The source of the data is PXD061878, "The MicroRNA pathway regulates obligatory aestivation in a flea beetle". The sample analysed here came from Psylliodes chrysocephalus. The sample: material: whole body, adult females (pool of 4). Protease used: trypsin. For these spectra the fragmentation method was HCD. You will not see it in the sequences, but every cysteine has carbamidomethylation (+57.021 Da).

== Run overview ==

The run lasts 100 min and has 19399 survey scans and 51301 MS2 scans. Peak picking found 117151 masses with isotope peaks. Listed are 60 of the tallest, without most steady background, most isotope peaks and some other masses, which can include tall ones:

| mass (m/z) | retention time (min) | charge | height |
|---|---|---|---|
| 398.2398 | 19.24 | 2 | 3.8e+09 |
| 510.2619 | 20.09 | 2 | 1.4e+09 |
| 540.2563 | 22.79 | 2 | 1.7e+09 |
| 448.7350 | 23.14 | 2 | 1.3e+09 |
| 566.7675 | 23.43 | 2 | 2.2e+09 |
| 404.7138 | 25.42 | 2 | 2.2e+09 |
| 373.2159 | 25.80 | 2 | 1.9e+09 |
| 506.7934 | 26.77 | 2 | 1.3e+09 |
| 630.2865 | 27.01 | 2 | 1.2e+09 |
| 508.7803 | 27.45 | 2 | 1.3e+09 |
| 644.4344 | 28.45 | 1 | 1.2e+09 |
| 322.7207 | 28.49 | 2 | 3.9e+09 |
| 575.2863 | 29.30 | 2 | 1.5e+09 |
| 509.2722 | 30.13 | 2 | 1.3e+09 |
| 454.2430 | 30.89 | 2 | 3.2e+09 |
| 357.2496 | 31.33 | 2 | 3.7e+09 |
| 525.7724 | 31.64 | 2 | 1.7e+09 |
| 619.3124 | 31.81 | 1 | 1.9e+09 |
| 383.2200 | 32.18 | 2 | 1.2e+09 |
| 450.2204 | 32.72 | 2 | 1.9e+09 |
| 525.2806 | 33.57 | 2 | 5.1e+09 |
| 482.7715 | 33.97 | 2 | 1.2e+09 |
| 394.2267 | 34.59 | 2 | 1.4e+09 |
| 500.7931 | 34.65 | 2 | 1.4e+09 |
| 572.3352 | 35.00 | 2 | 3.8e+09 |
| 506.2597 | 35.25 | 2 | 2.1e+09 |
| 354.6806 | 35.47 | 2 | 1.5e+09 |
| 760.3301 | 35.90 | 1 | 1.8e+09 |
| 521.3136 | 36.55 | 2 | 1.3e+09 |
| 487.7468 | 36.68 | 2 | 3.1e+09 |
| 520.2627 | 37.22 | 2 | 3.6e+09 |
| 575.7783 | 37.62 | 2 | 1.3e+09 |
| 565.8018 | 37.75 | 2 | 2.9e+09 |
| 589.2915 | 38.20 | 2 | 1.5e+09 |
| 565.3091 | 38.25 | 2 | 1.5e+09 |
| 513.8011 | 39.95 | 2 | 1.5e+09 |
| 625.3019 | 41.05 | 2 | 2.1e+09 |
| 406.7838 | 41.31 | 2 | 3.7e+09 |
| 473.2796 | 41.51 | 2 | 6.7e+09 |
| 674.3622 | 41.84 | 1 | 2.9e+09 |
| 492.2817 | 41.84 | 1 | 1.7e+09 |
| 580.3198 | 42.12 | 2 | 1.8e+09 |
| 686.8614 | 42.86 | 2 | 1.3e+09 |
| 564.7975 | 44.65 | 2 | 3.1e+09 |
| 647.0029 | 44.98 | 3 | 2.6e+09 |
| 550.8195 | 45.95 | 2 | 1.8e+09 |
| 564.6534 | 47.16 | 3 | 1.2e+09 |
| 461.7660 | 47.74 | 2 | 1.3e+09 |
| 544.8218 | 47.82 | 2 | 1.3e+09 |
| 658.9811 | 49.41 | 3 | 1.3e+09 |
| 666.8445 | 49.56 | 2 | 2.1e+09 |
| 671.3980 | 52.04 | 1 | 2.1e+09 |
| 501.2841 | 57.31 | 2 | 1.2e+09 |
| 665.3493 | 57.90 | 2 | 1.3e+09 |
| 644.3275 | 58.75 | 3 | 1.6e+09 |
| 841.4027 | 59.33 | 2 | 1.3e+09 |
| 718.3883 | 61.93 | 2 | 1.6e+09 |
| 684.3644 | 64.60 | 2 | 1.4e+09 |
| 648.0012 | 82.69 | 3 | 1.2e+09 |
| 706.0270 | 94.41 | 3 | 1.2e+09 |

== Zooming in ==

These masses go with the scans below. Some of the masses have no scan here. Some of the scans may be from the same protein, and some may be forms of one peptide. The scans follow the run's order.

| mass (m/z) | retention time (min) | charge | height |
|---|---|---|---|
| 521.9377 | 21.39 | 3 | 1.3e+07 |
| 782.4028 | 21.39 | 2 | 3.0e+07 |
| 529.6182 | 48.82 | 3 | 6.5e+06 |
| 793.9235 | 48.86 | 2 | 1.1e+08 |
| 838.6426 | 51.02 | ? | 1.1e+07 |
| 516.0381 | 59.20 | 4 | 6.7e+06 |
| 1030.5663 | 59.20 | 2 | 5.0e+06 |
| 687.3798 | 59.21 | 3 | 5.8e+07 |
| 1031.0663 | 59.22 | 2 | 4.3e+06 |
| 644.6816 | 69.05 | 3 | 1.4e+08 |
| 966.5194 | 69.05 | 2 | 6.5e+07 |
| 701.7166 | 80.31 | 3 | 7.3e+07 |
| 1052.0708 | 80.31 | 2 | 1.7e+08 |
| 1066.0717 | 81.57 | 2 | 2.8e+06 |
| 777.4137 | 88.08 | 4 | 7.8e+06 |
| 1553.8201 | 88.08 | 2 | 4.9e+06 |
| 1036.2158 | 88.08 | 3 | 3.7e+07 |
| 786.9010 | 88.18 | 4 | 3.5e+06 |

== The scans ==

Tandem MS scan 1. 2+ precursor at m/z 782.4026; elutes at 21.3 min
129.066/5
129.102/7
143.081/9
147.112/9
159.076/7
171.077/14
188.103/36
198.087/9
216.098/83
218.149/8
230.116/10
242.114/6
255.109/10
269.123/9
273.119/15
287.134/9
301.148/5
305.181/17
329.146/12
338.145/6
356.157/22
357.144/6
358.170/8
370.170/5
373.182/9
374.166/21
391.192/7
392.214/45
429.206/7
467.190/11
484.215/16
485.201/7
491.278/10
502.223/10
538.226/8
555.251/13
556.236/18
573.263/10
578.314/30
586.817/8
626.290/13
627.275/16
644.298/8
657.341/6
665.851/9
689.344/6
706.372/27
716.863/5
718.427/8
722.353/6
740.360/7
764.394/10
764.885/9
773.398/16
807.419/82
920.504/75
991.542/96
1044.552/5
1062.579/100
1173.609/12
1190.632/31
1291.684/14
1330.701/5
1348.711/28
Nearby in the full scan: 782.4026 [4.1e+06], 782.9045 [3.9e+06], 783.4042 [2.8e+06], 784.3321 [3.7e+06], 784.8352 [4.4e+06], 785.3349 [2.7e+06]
Best hit: NTGTQAALTQSVSSAK [99%]
Source protein: Cytochrome b-c1 complex subunit 2, mitochondrial (PSYICH_LOCUS1411, A0A9P0G6Y1)
Fragment matches: 1062.58 (y11), 991.54 (y10), 216.10 (b2), 807.42 (y8), 920.50 (y9), 392.21 (y4), 188.10 (a2), 1190.63 (y12), 578.31 (y6), 1348.71 (y14), 706.37 (y7), 356.16 (b4-H2O), 374.17 (b4), 556.24 (b6-NH3), 305.18 (y3), 773.40 (prec-H2O 2+), 627.28 (b7-NH3), 484.22 (b5-H2O), 273.12 (b3), 1291.68 (y13), 626.29 (b7-H2O), 555.25 (b6-H2O), 1173.61 (y12-NH3), 255.11 (b3-H2O), 491.28 (y5), 230.12 (internal TQ), 502.22 (b5), 573.26 (b6), 665.85 (y14-H2O 2+), 143.08 (internal AA), 198.09 (b2-H2O), 287.13 (internal GTQ), 147.11 (y1), 269.12 (internal GTQ-H2O), 586.82 (y12-H2O 2+), 358.17 (internal GTQA), 644.30 (b7), 218.15 (y2), 129.10 (y1-H2O), 740.36 (b8-NH3), 485.20 (b5-NH3), 159.08 (internal TG), 357.14 (b4-NH3), 689.34 (y7-NH3), 1330.70 (y14-H2O), 301.15 (internal TQA), 716.86 (y15-NH3 2+)

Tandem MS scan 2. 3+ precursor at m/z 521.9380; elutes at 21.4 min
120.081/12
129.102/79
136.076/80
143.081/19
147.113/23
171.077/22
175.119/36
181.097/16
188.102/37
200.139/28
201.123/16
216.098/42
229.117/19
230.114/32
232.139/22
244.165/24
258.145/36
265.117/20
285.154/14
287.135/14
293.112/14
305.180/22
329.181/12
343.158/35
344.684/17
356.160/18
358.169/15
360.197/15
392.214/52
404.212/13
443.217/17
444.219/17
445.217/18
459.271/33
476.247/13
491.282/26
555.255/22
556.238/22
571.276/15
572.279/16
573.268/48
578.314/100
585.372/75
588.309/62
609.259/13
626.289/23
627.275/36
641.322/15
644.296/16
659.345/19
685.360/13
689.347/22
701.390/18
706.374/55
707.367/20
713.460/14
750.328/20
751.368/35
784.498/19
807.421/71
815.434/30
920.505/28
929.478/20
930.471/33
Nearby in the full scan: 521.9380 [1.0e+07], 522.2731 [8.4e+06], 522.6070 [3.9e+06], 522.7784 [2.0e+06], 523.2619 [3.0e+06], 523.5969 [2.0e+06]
The same neutral mass as scan 1, in a different charge state and at about the same time. Shared peaks include scan 1's y1, y3, y4, y5, y6, y7, y8 and y9.
Best hit: NTGTQAALTQSVSSAK [99%]
Source protein: Cytochrome b-c1 complex subunit 2, mitochondrial (PSYICH_LOCUS1411, A0A9P0G6Y1)
Fragment matches: 578.31 (y6), 129.10 (y1-H2O), 807.42 (y8), 706.37 (y7), 392.21 (y4), 573.27 (b6), 216.10 (b2), 188.10 (a2), 627.28 (b7-NH3), 200.14 (y2-H2O), 920.51 (y9), 491.28 (y5), 147.11 (y1), 626.29 (b7-H2O), 689.35 (y7-NH3), 305.18 (y3), 556.24 (b6-NH3), 555.26 (b6-H2O), 356.16 (b4-H2O), 344.68 (y7-H2O 2+), 644.30 (b7), 201.12 (y2-NH3), 358.17 (internal GTQA), 287.14 (internal GTQ), 404.21 (y8 2+)
Likely interfering peptide: LDNLEVQGR/2 at m/z 522.28, with 175.12 (y1), 229.12 (b2), 232.14 (y2), 343.16 (b3), 360.20 (y3), 459.27 (y4), 588.31 (y5), 701.39 (y6), 815.43 (y7)

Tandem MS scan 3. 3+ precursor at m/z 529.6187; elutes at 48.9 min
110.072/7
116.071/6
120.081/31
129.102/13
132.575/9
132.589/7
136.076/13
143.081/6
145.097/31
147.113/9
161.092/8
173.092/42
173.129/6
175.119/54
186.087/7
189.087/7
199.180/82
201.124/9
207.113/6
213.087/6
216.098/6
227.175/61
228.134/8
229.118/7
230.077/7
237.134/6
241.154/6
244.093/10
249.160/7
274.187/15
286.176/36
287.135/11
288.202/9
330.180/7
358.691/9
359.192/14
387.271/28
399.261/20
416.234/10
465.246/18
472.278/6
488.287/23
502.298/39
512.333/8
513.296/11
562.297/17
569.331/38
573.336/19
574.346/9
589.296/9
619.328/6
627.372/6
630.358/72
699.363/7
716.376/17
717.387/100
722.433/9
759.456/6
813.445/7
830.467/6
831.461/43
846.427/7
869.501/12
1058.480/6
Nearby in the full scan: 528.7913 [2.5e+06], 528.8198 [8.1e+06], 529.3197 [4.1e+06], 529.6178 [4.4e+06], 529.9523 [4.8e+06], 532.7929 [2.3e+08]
Best hit: TAILLDNESGADIVR [99%]
Source protein: Cytochrome b-c1 complex subunit 2, mitochondrial (PSYICH_LOCUS1411, A0A9P0G6Y1)
Fragment matches: 717.39 (y7), 199.18 (internal IL-CO), 630.36 (y6), 227.18 (internal IL), 175.12 (y1), 173.09 (b2), 502.30 (y4), 286.18 (b3), 145.10 (a2), 387.27 (y3), 399.26 (b4), 573.34 (y5), 274.19 (y2), 244.09 (internal NE), 201.12 (internal LD-CO), 230.08 (internal DN), 229.12 (internal LD), 699.36 (y13-NH3 2+), 846.43 (y8), 627.37 (b6), 216.10 (internal SGA), 1058.48 (y10-NH3)

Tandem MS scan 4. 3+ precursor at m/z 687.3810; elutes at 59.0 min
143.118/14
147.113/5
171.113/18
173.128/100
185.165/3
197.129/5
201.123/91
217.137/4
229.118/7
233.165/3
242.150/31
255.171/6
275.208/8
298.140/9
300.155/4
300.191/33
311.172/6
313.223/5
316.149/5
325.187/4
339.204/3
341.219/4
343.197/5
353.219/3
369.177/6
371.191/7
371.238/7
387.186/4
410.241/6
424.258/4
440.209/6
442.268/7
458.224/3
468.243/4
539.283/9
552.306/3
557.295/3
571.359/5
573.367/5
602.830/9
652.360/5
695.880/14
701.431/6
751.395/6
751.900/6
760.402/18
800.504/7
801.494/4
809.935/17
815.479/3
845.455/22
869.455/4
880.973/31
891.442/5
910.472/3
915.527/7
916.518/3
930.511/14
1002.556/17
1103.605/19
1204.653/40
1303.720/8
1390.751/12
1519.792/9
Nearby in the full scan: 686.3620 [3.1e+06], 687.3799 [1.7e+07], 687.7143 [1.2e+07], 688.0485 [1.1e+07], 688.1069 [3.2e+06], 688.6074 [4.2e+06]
Best hit: SLVAAVESVTTSDVQNALKK [99%]
Source protein: Cytochrome b-c1 complex subunit 2, mitochondrial (PSYICH_LOCUS1411, A0A9P0G6Y1)
Fragment matches: 173.13 (a2), 201.12 (b2), 1204.65 (y11), 300.19 (b3), 880.97 (y17 2+), 242.15 (internal VAA), 845.46 (y16 2+), 1103.61 (y10), 760.40 (y14 2+), 171.11 (internal VA), 809.94 (y15 2+), 1002.56 (y9), 695.88 (y13 2+), 143.12 (internal VA-CO), 930.51 (y18 2+), 1390.75 (y13), 602.83 (y11 2+), 1519.79 (y14), 298.14 (internal VES-H2O), 1303.72 (y12), 275.21 (y2), 371.19 (internal AAVE), 229.12 (internal VE), 800.50 (y7), 915.53 (y8), 442.27 (b5), 751.90 (y14-H2O 2+ M+1), 701.43 (y6), 751.40 (y14-H2O 2+), 147.11 (y1), 313.22 (internal ALK), 652.36 (y12 2+), 573.37 (y5), 316.15 (internal VES), 300.16 (internal AVE), 424.26 (b5-H2O), 341.22 (internal VAAV), 387.19 (internal AVES), 353.22 (b4-H2O), 552.31 (y10 2+)

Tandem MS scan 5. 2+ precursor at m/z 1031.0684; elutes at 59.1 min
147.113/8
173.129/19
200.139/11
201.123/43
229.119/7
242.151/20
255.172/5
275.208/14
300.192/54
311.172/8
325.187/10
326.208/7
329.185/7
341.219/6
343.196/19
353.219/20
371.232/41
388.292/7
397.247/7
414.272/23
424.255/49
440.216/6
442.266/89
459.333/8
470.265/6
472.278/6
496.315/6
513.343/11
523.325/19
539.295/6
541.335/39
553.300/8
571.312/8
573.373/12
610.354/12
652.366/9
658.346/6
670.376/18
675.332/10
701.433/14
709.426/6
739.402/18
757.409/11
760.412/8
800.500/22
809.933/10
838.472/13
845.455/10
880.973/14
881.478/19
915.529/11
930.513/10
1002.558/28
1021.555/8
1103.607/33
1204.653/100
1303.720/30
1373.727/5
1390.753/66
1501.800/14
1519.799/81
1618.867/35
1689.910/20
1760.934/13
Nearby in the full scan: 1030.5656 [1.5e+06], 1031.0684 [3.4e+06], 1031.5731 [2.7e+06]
Best hit: SLVAAVESVTTSDVQNALKK selected as M+1 [99%]
Source protein: Cytochrome b-c1 complex subunit 2, mitochondrial (PSYICH_LOCUS1411, A0A9P0G6Y1)
Fragment matches: 1204.65 (y11), 442.27 (b5), 1519.80 (y14), 1390.75 (y13), 300.19 (b3), 424.26 (b5-H2O), 201.12 (b2), 371.23 (b4), 541.34 (b6), 1618.87 (y15), 1103.61 (y10), 1303.72 (y12), 1002.56 (y9), 414.27 (a5), 800.50 (y7), 353.22 (b4-H2O), 1689.91 (y16), 242.15 (internal VAA), 173.13 (a2), 523.33 (b6-H2O), 881.48 (y17 2+ M+1), 670.38 (b7), 739.40 (b8-H2O), 275.21 (y2), 880.97 (y17 2+), 1501.80 (y14-H2O), 701.43 (y6), 1760.93 (y17), 838.47 (b9-H2O), 573.37 (y5), 757.41 (b8), 915.53 (y8), 513.34 (a6), 809.93 (y15 2+), 845.46 (y16 2+), 930.51 (y18 2+), 652.37 (y12 2+), 459.33 (y4), 1021.56 (prec-H2O 2+), 147.11 (y1), 388.29 (y3), 229.12 (internal VE), 341.22 (internal VAAV), 1373.73 (y13-NH3)

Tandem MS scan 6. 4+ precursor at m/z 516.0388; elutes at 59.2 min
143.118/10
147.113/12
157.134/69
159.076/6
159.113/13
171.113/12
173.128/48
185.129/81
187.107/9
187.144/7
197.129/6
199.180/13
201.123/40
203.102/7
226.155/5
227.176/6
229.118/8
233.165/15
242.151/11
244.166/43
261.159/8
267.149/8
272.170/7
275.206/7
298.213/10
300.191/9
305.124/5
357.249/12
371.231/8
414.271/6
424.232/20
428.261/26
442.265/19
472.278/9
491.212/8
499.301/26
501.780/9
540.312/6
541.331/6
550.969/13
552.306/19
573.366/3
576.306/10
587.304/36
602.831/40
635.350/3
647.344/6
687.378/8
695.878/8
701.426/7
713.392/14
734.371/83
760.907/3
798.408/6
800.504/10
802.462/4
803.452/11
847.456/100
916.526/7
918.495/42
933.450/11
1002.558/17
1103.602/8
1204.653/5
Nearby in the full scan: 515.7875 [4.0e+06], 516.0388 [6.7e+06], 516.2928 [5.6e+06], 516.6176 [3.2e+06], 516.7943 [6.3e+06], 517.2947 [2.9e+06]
Best hit: SLVAAVESVTTSDVQNALKK selected as M+1 [99%]
Source protein: Cytochrome b-c1 complex subunit 2, mitochondrial (PSYICH_LOCUS1411, A0A9P0G6Y1)
Fragment matches: 173.13 (a2), 201.12 (b2), 602.83 (y11 2+), 552.31 (y10 2+), 442.27 (b5), 1002.56 (y9), 147.11 (y1), 242.15 (internal VAA), 800.50 (y7), 501.78 (y9 2+), 300.19 (b3), 1103.60 (y10), 695.88 (y13 2+), 687.38 (y13-NH3 2+), 371.23 (b4), 701.43 (y6), 275.21 (y2), 414.27 (a5), 541.33 (b6), 1204.65 (y11), 573.37 (y5)

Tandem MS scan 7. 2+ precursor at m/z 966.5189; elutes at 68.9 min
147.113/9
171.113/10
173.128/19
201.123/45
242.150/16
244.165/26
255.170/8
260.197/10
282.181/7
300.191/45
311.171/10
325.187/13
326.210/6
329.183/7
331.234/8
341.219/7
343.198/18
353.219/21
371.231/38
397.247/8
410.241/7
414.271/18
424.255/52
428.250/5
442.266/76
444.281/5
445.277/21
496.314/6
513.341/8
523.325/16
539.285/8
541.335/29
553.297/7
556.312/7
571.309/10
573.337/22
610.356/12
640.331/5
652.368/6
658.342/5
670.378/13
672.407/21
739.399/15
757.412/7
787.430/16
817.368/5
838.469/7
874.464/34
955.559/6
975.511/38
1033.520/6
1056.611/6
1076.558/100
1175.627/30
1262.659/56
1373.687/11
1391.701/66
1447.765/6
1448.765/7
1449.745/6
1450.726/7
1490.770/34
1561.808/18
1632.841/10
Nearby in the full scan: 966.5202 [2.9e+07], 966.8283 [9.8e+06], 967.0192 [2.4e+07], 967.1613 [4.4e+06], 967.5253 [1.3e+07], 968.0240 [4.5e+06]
Compared with scan 4, the neutral mass is about 128.10 Da lighter. The peaks in common include scan 4's b2, b3, b5 and y1. Shifted by that mass: scan 4's y5 to 445.28 (y4 here), y6 to 573.34 (y5 here), y7 to 672.41 (y6 here), y8 to 787.43 (y7 here), y9 to 874.46 (y8 here).
Best hit: SLVAAVESVTTSDVQNALK [99%]
Source protein: Cytochrome b-c1 complex subunit 2, mitochondrial (PSYICH_LOCUS1411, A0A9P0G6Y1)
Fragment matches: 1076.56 (y10), 442.27 (b5), 1391.70 (y13), 1262.66 (y12), 424.26 (b5-H2O), 300.19 (b3), 201.12 (b2), 371.23 (b4), 975.51 (y9), 874.46 (y8), 1490.77 (y14), 1175.63 (y11), 541.34 (b6), 573.34 (y5), 353.22 (b4-H2O), 445.28 (y4), 672.41 (y6), 173.13 (a2), 1561.81 (y15), 414.27 (a5), 787.43 (y7), 242.15 (internal VAA), 523.33 (b6-H2O), 739.40 (b8-H2O), 670.38 (b7), 1373.69 (y13-H2O), 1632.84 (y16), 260.20 (y2), 171.11 (internal VA), 147.11 (y1), 513.34 (a6), 331.23 (y3), 757.41 (b8), 556.31 (y5-NH3), 838.47 (b9-H2O), 282.18 (b3-H2O), 341.22 (internal VAAV), 652.37 (b7-H2O), 428.25 (y4-NH3)

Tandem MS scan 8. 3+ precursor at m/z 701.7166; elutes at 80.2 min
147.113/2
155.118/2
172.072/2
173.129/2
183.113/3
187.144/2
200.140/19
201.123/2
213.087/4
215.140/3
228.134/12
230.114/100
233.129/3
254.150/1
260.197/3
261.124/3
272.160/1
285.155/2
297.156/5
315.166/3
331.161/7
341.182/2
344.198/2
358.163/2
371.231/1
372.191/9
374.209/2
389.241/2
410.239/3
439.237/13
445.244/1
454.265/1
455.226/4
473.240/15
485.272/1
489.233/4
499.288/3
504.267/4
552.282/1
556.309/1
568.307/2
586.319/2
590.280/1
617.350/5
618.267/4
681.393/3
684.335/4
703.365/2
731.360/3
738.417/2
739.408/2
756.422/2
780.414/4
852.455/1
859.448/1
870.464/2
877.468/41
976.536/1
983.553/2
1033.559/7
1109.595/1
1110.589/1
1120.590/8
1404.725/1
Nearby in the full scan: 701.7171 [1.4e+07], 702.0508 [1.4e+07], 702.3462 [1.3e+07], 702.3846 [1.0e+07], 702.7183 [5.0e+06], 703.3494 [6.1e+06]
Best hit: NLSLASIGNLSGVPYLDELK [99%]
Source protein: Cytochrome b-c1 complex subunit 2, mitochondrial (PSYICH_LOCUS1411, A0A9P0G6Y1)
Fragment matches: 877.47 (y7), 200.14 (a2), 439.24 (y7 2+), 228.13 (b2), 372.19 (internal SIGN), 1120.59 (y10), 1033.56 (y9), 297.16 (b3-H2O), 617.35 (y5), 489.23 (internal PYLD), 780.41 (y6), 504.27 (y4), 410.24 (b4-H2O), 233.13 (internal PY-CO), 731.36 (internal PYLDEL), 261.12 (internal PY), 315.17 (b3), 260.20 (y2), 681.39 (b7-H2O), 183.11 (internal LS-H2O), 499.29 (b5), 870.46 (b9), 201.12 (internal LS), 568.31 (b6-H2O), 756.42 (b8), 341.18 (internal SGVP), 374.21 (internal PYL), 983.55 (b10), 173.13 (internal LS-CO), 389.24 (y3), 285.16 (internal IGN), 586.32 (b6), 172.07 (internal GN), 147.11 (y1), 738.42 (b8-H2O), 358.16 (internal LDE), 976.54 (y8), 371.23 (y3-H2O), 1110.59 (b12-NH3), 852.46 (b9-H2O), 272.16 (internal SLA), 1109.60 (b12-H2O), 859.45 (y7-H2O), 552.28 (y10-NH3 2+), 254.15 (internal GVP)

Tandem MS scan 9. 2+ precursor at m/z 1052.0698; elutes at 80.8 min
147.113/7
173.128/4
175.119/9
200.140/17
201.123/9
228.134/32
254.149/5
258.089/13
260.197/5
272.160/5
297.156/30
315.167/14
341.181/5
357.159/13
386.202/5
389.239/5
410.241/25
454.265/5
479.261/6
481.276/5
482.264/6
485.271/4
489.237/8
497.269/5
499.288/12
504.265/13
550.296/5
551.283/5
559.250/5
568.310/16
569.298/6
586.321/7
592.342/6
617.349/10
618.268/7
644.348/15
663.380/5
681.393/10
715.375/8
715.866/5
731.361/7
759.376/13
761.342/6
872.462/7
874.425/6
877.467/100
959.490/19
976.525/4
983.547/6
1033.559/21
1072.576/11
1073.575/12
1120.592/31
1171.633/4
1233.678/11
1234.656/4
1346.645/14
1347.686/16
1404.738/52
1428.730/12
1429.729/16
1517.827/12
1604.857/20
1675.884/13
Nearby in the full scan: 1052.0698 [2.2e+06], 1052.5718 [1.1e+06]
Same neutral mass as scan 8, in a different charge state. Recurring here: scan 8's y2, y3, y4, y5, y7, y8, y9 and y10.
Best hit: NLSLASIGNLSGVPYLDELK [99%]
Source protein: Cytochrome b-c1 complex subunit 2, mitochondrial (PSYICH_LOCUS1411, A0A9P0G6Y1)
Fragment matches: 877.47 (y7), 1404.74 (y13), 228.13 (b2), 1120.59 (y10), 297.16 (b3-H2O), 410.24 (b4-H2O), 1033.56 (y9), 1604.86 (y15), 200.14 (a2), 568.31 (b6-H2O), 315.17 (b3), 1675.88 (y16), 504.27 (y4), 1517.83 (y14), 499.29 (b5), 1233.68 (y11), 681.39 (b7-H2O), 617.35 (y5), 201.12 (internal LS), 489.24 (internal PYLD), 731.36 (internal PYLDEL), 147.11 (y1), 586.32 (b6), 482.26 (b5-NH3), 983.55 (b10), 569.30 (b6-NH3), 341.18 (internal SGVP), 272.16 (internal SLA), 260.20 (y2), 254.15 (internal GVP), 481.28 (b5-H2O), 389.24 (y3), 173.13 (internal LS-CO), 976.53 (y8)

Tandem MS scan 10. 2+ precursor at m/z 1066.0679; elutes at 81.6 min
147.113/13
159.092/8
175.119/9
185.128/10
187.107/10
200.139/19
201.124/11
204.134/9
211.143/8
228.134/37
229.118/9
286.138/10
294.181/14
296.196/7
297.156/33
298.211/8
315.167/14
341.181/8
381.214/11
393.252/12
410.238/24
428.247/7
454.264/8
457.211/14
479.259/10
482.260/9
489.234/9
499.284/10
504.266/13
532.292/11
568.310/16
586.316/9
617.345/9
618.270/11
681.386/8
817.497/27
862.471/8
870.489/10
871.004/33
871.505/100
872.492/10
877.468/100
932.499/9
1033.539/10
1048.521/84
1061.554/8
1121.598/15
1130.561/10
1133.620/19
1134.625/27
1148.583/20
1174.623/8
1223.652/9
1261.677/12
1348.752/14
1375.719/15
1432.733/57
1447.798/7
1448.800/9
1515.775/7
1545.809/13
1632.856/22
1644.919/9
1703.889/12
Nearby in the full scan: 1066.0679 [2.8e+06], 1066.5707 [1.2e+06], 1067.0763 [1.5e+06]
Compared with scan 8, the neutral mass is about 27.99 Da heavier. Recurring here: scan 8's b3, b5, b6, y1, y4, y5, y7 and y9. Moved by the same mass: scan 8's y10 to 1148.58.
Best hit: NLSLASIGNLS[Formyl]GVPYLDELK [75%]; else anything else [25%]
Source protein: Cytochrome b-c1 complex subunit 2, mitochondrial (PSYICH_LOCUS1411, A0A9P0G6Y1), if the peptide is right
Fragment matches: 877.47 (y7), 1432.73 (y13), 228.13 (b2), 297.16 (b3-H2O), 410.24 (b4-H2O), 1632.86 (y15), 1148.58 (y10), 200.14 (a2), 568.31 (b6-H2O), 1375.72 (y12), 315.17 (b3), 1545.81 (y14), 147.11 (y1), 504.27 (y4), 1261.68 (y11), 1703.89 (y16), 201.12 (internal LS), 286.14 (internal LS[Formyl]G), 499.28 (b5), 1033.54 (y9), 185.13 (internal LA), 1130.56 (y10-H2O), 586.32 (b6), 482.26 (b5-NH3), 229.12 (internal LS[Formyl]), 617.35 (y5), 489.23 (internal PYLD), 681.39 (b7-H2O), 428.25 (b4)

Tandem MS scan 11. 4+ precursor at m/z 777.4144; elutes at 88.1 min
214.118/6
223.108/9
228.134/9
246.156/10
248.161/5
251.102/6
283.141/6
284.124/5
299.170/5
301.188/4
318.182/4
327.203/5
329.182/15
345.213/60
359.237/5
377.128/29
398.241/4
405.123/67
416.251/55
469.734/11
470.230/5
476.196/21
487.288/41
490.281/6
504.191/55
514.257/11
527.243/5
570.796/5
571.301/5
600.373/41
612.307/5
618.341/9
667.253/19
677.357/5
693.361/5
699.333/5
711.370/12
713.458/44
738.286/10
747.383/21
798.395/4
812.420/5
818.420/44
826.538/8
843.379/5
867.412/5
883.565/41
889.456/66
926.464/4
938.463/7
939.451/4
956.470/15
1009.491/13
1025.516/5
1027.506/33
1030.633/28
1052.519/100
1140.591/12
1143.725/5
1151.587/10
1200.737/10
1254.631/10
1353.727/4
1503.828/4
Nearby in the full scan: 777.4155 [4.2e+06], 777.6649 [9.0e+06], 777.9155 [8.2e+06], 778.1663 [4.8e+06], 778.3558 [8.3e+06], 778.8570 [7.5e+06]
Best hit: AIGSPADVSSAAINVSYSDTGLFGILLAAPTK [99%]
Source protein: Cytochrome b-c1 complex subunit 2, mitochondrial (PSYICH_LOCUS1411, A0A9P0G6Y1)
Fragment matches: 345.21 (y3), 416.25 (y4), 713.46 (y7), 883.57 (y9), 487.29 (y5), 600.37 (y6), 1027.51 (b12), 1030.63 (y10), 956.47 (b11), 329.18 (b4), 1009.49 (b12-H2O), 1140.59 (b13), 711.37 (b8), 1254.63 (b14), 1200.74 (y12), 223.11 (internal SY-CO), 228.13 (internal IN), 826.54 (y8), 938.46 (b11-H2O), 214.12 (internal NV), 251.10 (internal SY), 327.20 (y3-H2O), 284.12 (internal PAD), 248.16 (y2), 693.36 (b8-H2O), 299.17 (internal AIN), 1143.73 (y11), 301.19 (a4), 798.40 (b9), 318.18 (internal GLF), 398.24 (y4-H2O)

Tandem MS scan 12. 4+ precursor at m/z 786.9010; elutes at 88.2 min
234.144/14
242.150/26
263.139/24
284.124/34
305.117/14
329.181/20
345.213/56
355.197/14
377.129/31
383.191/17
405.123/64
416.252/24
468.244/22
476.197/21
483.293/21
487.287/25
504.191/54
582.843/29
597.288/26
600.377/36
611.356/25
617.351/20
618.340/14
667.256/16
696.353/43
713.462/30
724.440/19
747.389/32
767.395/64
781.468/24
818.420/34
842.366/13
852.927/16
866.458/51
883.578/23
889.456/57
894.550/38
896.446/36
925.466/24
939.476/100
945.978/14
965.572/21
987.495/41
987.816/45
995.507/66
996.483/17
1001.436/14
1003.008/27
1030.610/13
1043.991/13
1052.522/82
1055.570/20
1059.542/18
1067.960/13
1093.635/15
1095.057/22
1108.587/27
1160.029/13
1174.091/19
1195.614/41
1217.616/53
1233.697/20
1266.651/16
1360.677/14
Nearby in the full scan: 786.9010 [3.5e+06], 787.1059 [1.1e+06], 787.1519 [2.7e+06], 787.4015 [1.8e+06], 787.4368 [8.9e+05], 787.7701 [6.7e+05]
Relative to scan 11, the neutral mass is about 37.95 Da heavier. Recurring here: scan 11's b4, y3, y4, y5, y6, y7, y9 and y10.
Best hit: AIGSPADVSSAAINVSYSDTGLFGILLAAPTK with a calcium ion in place of two protons (+37.947 Da) (unlocalised) [90%]
Source protein: Cytochrome b-c1 complex subunit 2, mitochondrial (PSYICH_LOCUS1411, A0A9P0G6Y1)
Fragment matches: 345.21 (y3), 1217.62 (y24 2+), 600.38 (y6), 896.45 (y17 2+), 284.12 (internal PAD), 713.46 (y7), 1003.01 (y19 2+), 242.15 (b3), 487.29 (y5), 416.25 (y4), 883.58 (y9), 1095.06 (y21 2+), 329.18 (b4), 1174.09 (y23 2+), 1059.54 (y20 2+), 383.19 (internal PADV), 852.93 (y16 2+), 355.20 (internal IGSP), 945.98 (y18 2+), 1030.61 (y10)

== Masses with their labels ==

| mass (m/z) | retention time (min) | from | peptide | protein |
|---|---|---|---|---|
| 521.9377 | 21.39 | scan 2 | NTGTQAALTQSVSSAK | Cytochrome b-c1 complex subunit 2, mitochondrial (A0A9P0G6Y1) |
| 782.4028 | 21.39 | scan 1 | NTGTQAALTQSVSSAK | Cytochrome b-c1 complex subunit 2, mitochondrial (A0A9P0G6Y1) |
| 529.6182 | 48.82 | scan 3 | TAILLDNESGADIVR | Cytochrome b-c1 complex subunit 2, mitochondrial (A0A9P0G6Y1) |
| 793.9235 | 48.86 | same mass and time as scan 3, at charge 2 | TAILLDNESGADIVR | Cytochrome b-c1 complex subunit 2, mitochondrial (A0A9P0G6Y1) |
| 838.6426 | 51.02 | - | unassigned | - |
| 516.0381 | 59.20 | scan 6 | SLVAAVESVTTSDVQNALKK selected as M+1 | Cytochrome b-c1 complex subunit 2, mitochondrial (A0A9P0G6Y1) |
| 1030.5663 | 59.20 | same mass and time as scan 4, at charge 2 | SLVAAVESVTTSDVQNALKK | Cytochrome b-c1 complex subunit 2, mitochondrial (A0A9P0G6Y1) |
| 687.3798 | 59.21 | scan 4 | SLVAAVESVTTSDVQNALKK | Cytochrome b-c1 complex subunit 2, mitochondrial (A0A9P0G6Y1) |
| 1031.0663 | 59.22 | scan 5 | SLVAAVESVTTSDVQNALKK selected as M+1 | Cytochrome b-c1 complex subunit 2, mitochondrial (A0A9P0G6Y1) |
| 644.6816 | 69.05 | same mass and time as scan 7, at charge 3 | SLVAAVESVTTSDVQNALK | Cytochrome b-c1 complex subunit 2, mitochondrial (A0A9P0G6Y1) |
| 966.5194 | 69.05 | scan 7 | SLVAAVESVTTSDVQNALK | Cytochrome b-c1 complex subunit 2, mitochondrial (A0A9P0G6Y1) |
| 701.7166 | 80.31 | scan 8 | NLSLASIGNLSGVPYLDELK | Cytochrome b-c1 complex subunit 2, mitochondrial (A0A9P0G6Y1) |
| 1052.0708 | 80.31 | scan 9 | NLSLASIGNLSGVPYLDELK | Cytochrome b-c1 complex subunit 2, mitochondrial (A0A9P0G6Y1) |
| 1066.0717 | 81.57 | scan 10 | NLSLASIGNLS[Formyl]GVPYLDELK (uncertain) | Cytochrome b-c1 complex subunit 2, mitochondrial (A0A9P0G6Y1), if the peptide is right |
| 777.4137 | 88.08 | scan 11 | AIGSPADVSSAAINVSYSDTGLFGILLAAPTK | Cytochrome b-c1 complex subunit 2, mitochondrial (A0A9P0G6Y1) |
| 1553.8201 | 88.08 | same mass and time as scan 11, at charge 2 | AIGSPADVSSAAINVSYSDTGLFGILLAAPTK | Cytochrome b-c1 complex subunit 2, mitochondrial (A0A9P0G6Y1) |
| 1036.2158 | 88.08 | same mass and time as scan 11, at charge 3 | AIGSPADVSSAAINVSYSDTGLFGILLAAPTK | Cytochrome b-c1 complex subunit 2, mitochondrial (A0A9P0G6Y1) |
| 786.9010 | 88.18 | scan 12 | AIGSPADVSSAAINVSYSDTGLFGILLAAPTK plus a calcium ion in place of two protons (+37.947 Da), site not determined | Cytochrome b-c1 complex subunit 2, mitochondrial (A0A9P0G6Y1) |

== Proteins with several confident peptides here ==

- Scans 1, 2, 3, 4, 5, 6, 7, 8, 9, 11 and 12: 6 peptides of Cytochrome b-c1 complex subunit 2, mitochondrial (PSYICH_LOCUS1411, A0A9P0G6Y1). These scans cover residues 306-337, 369-419 and 423-442 of its 442 residues. Scan 10 may belong here too.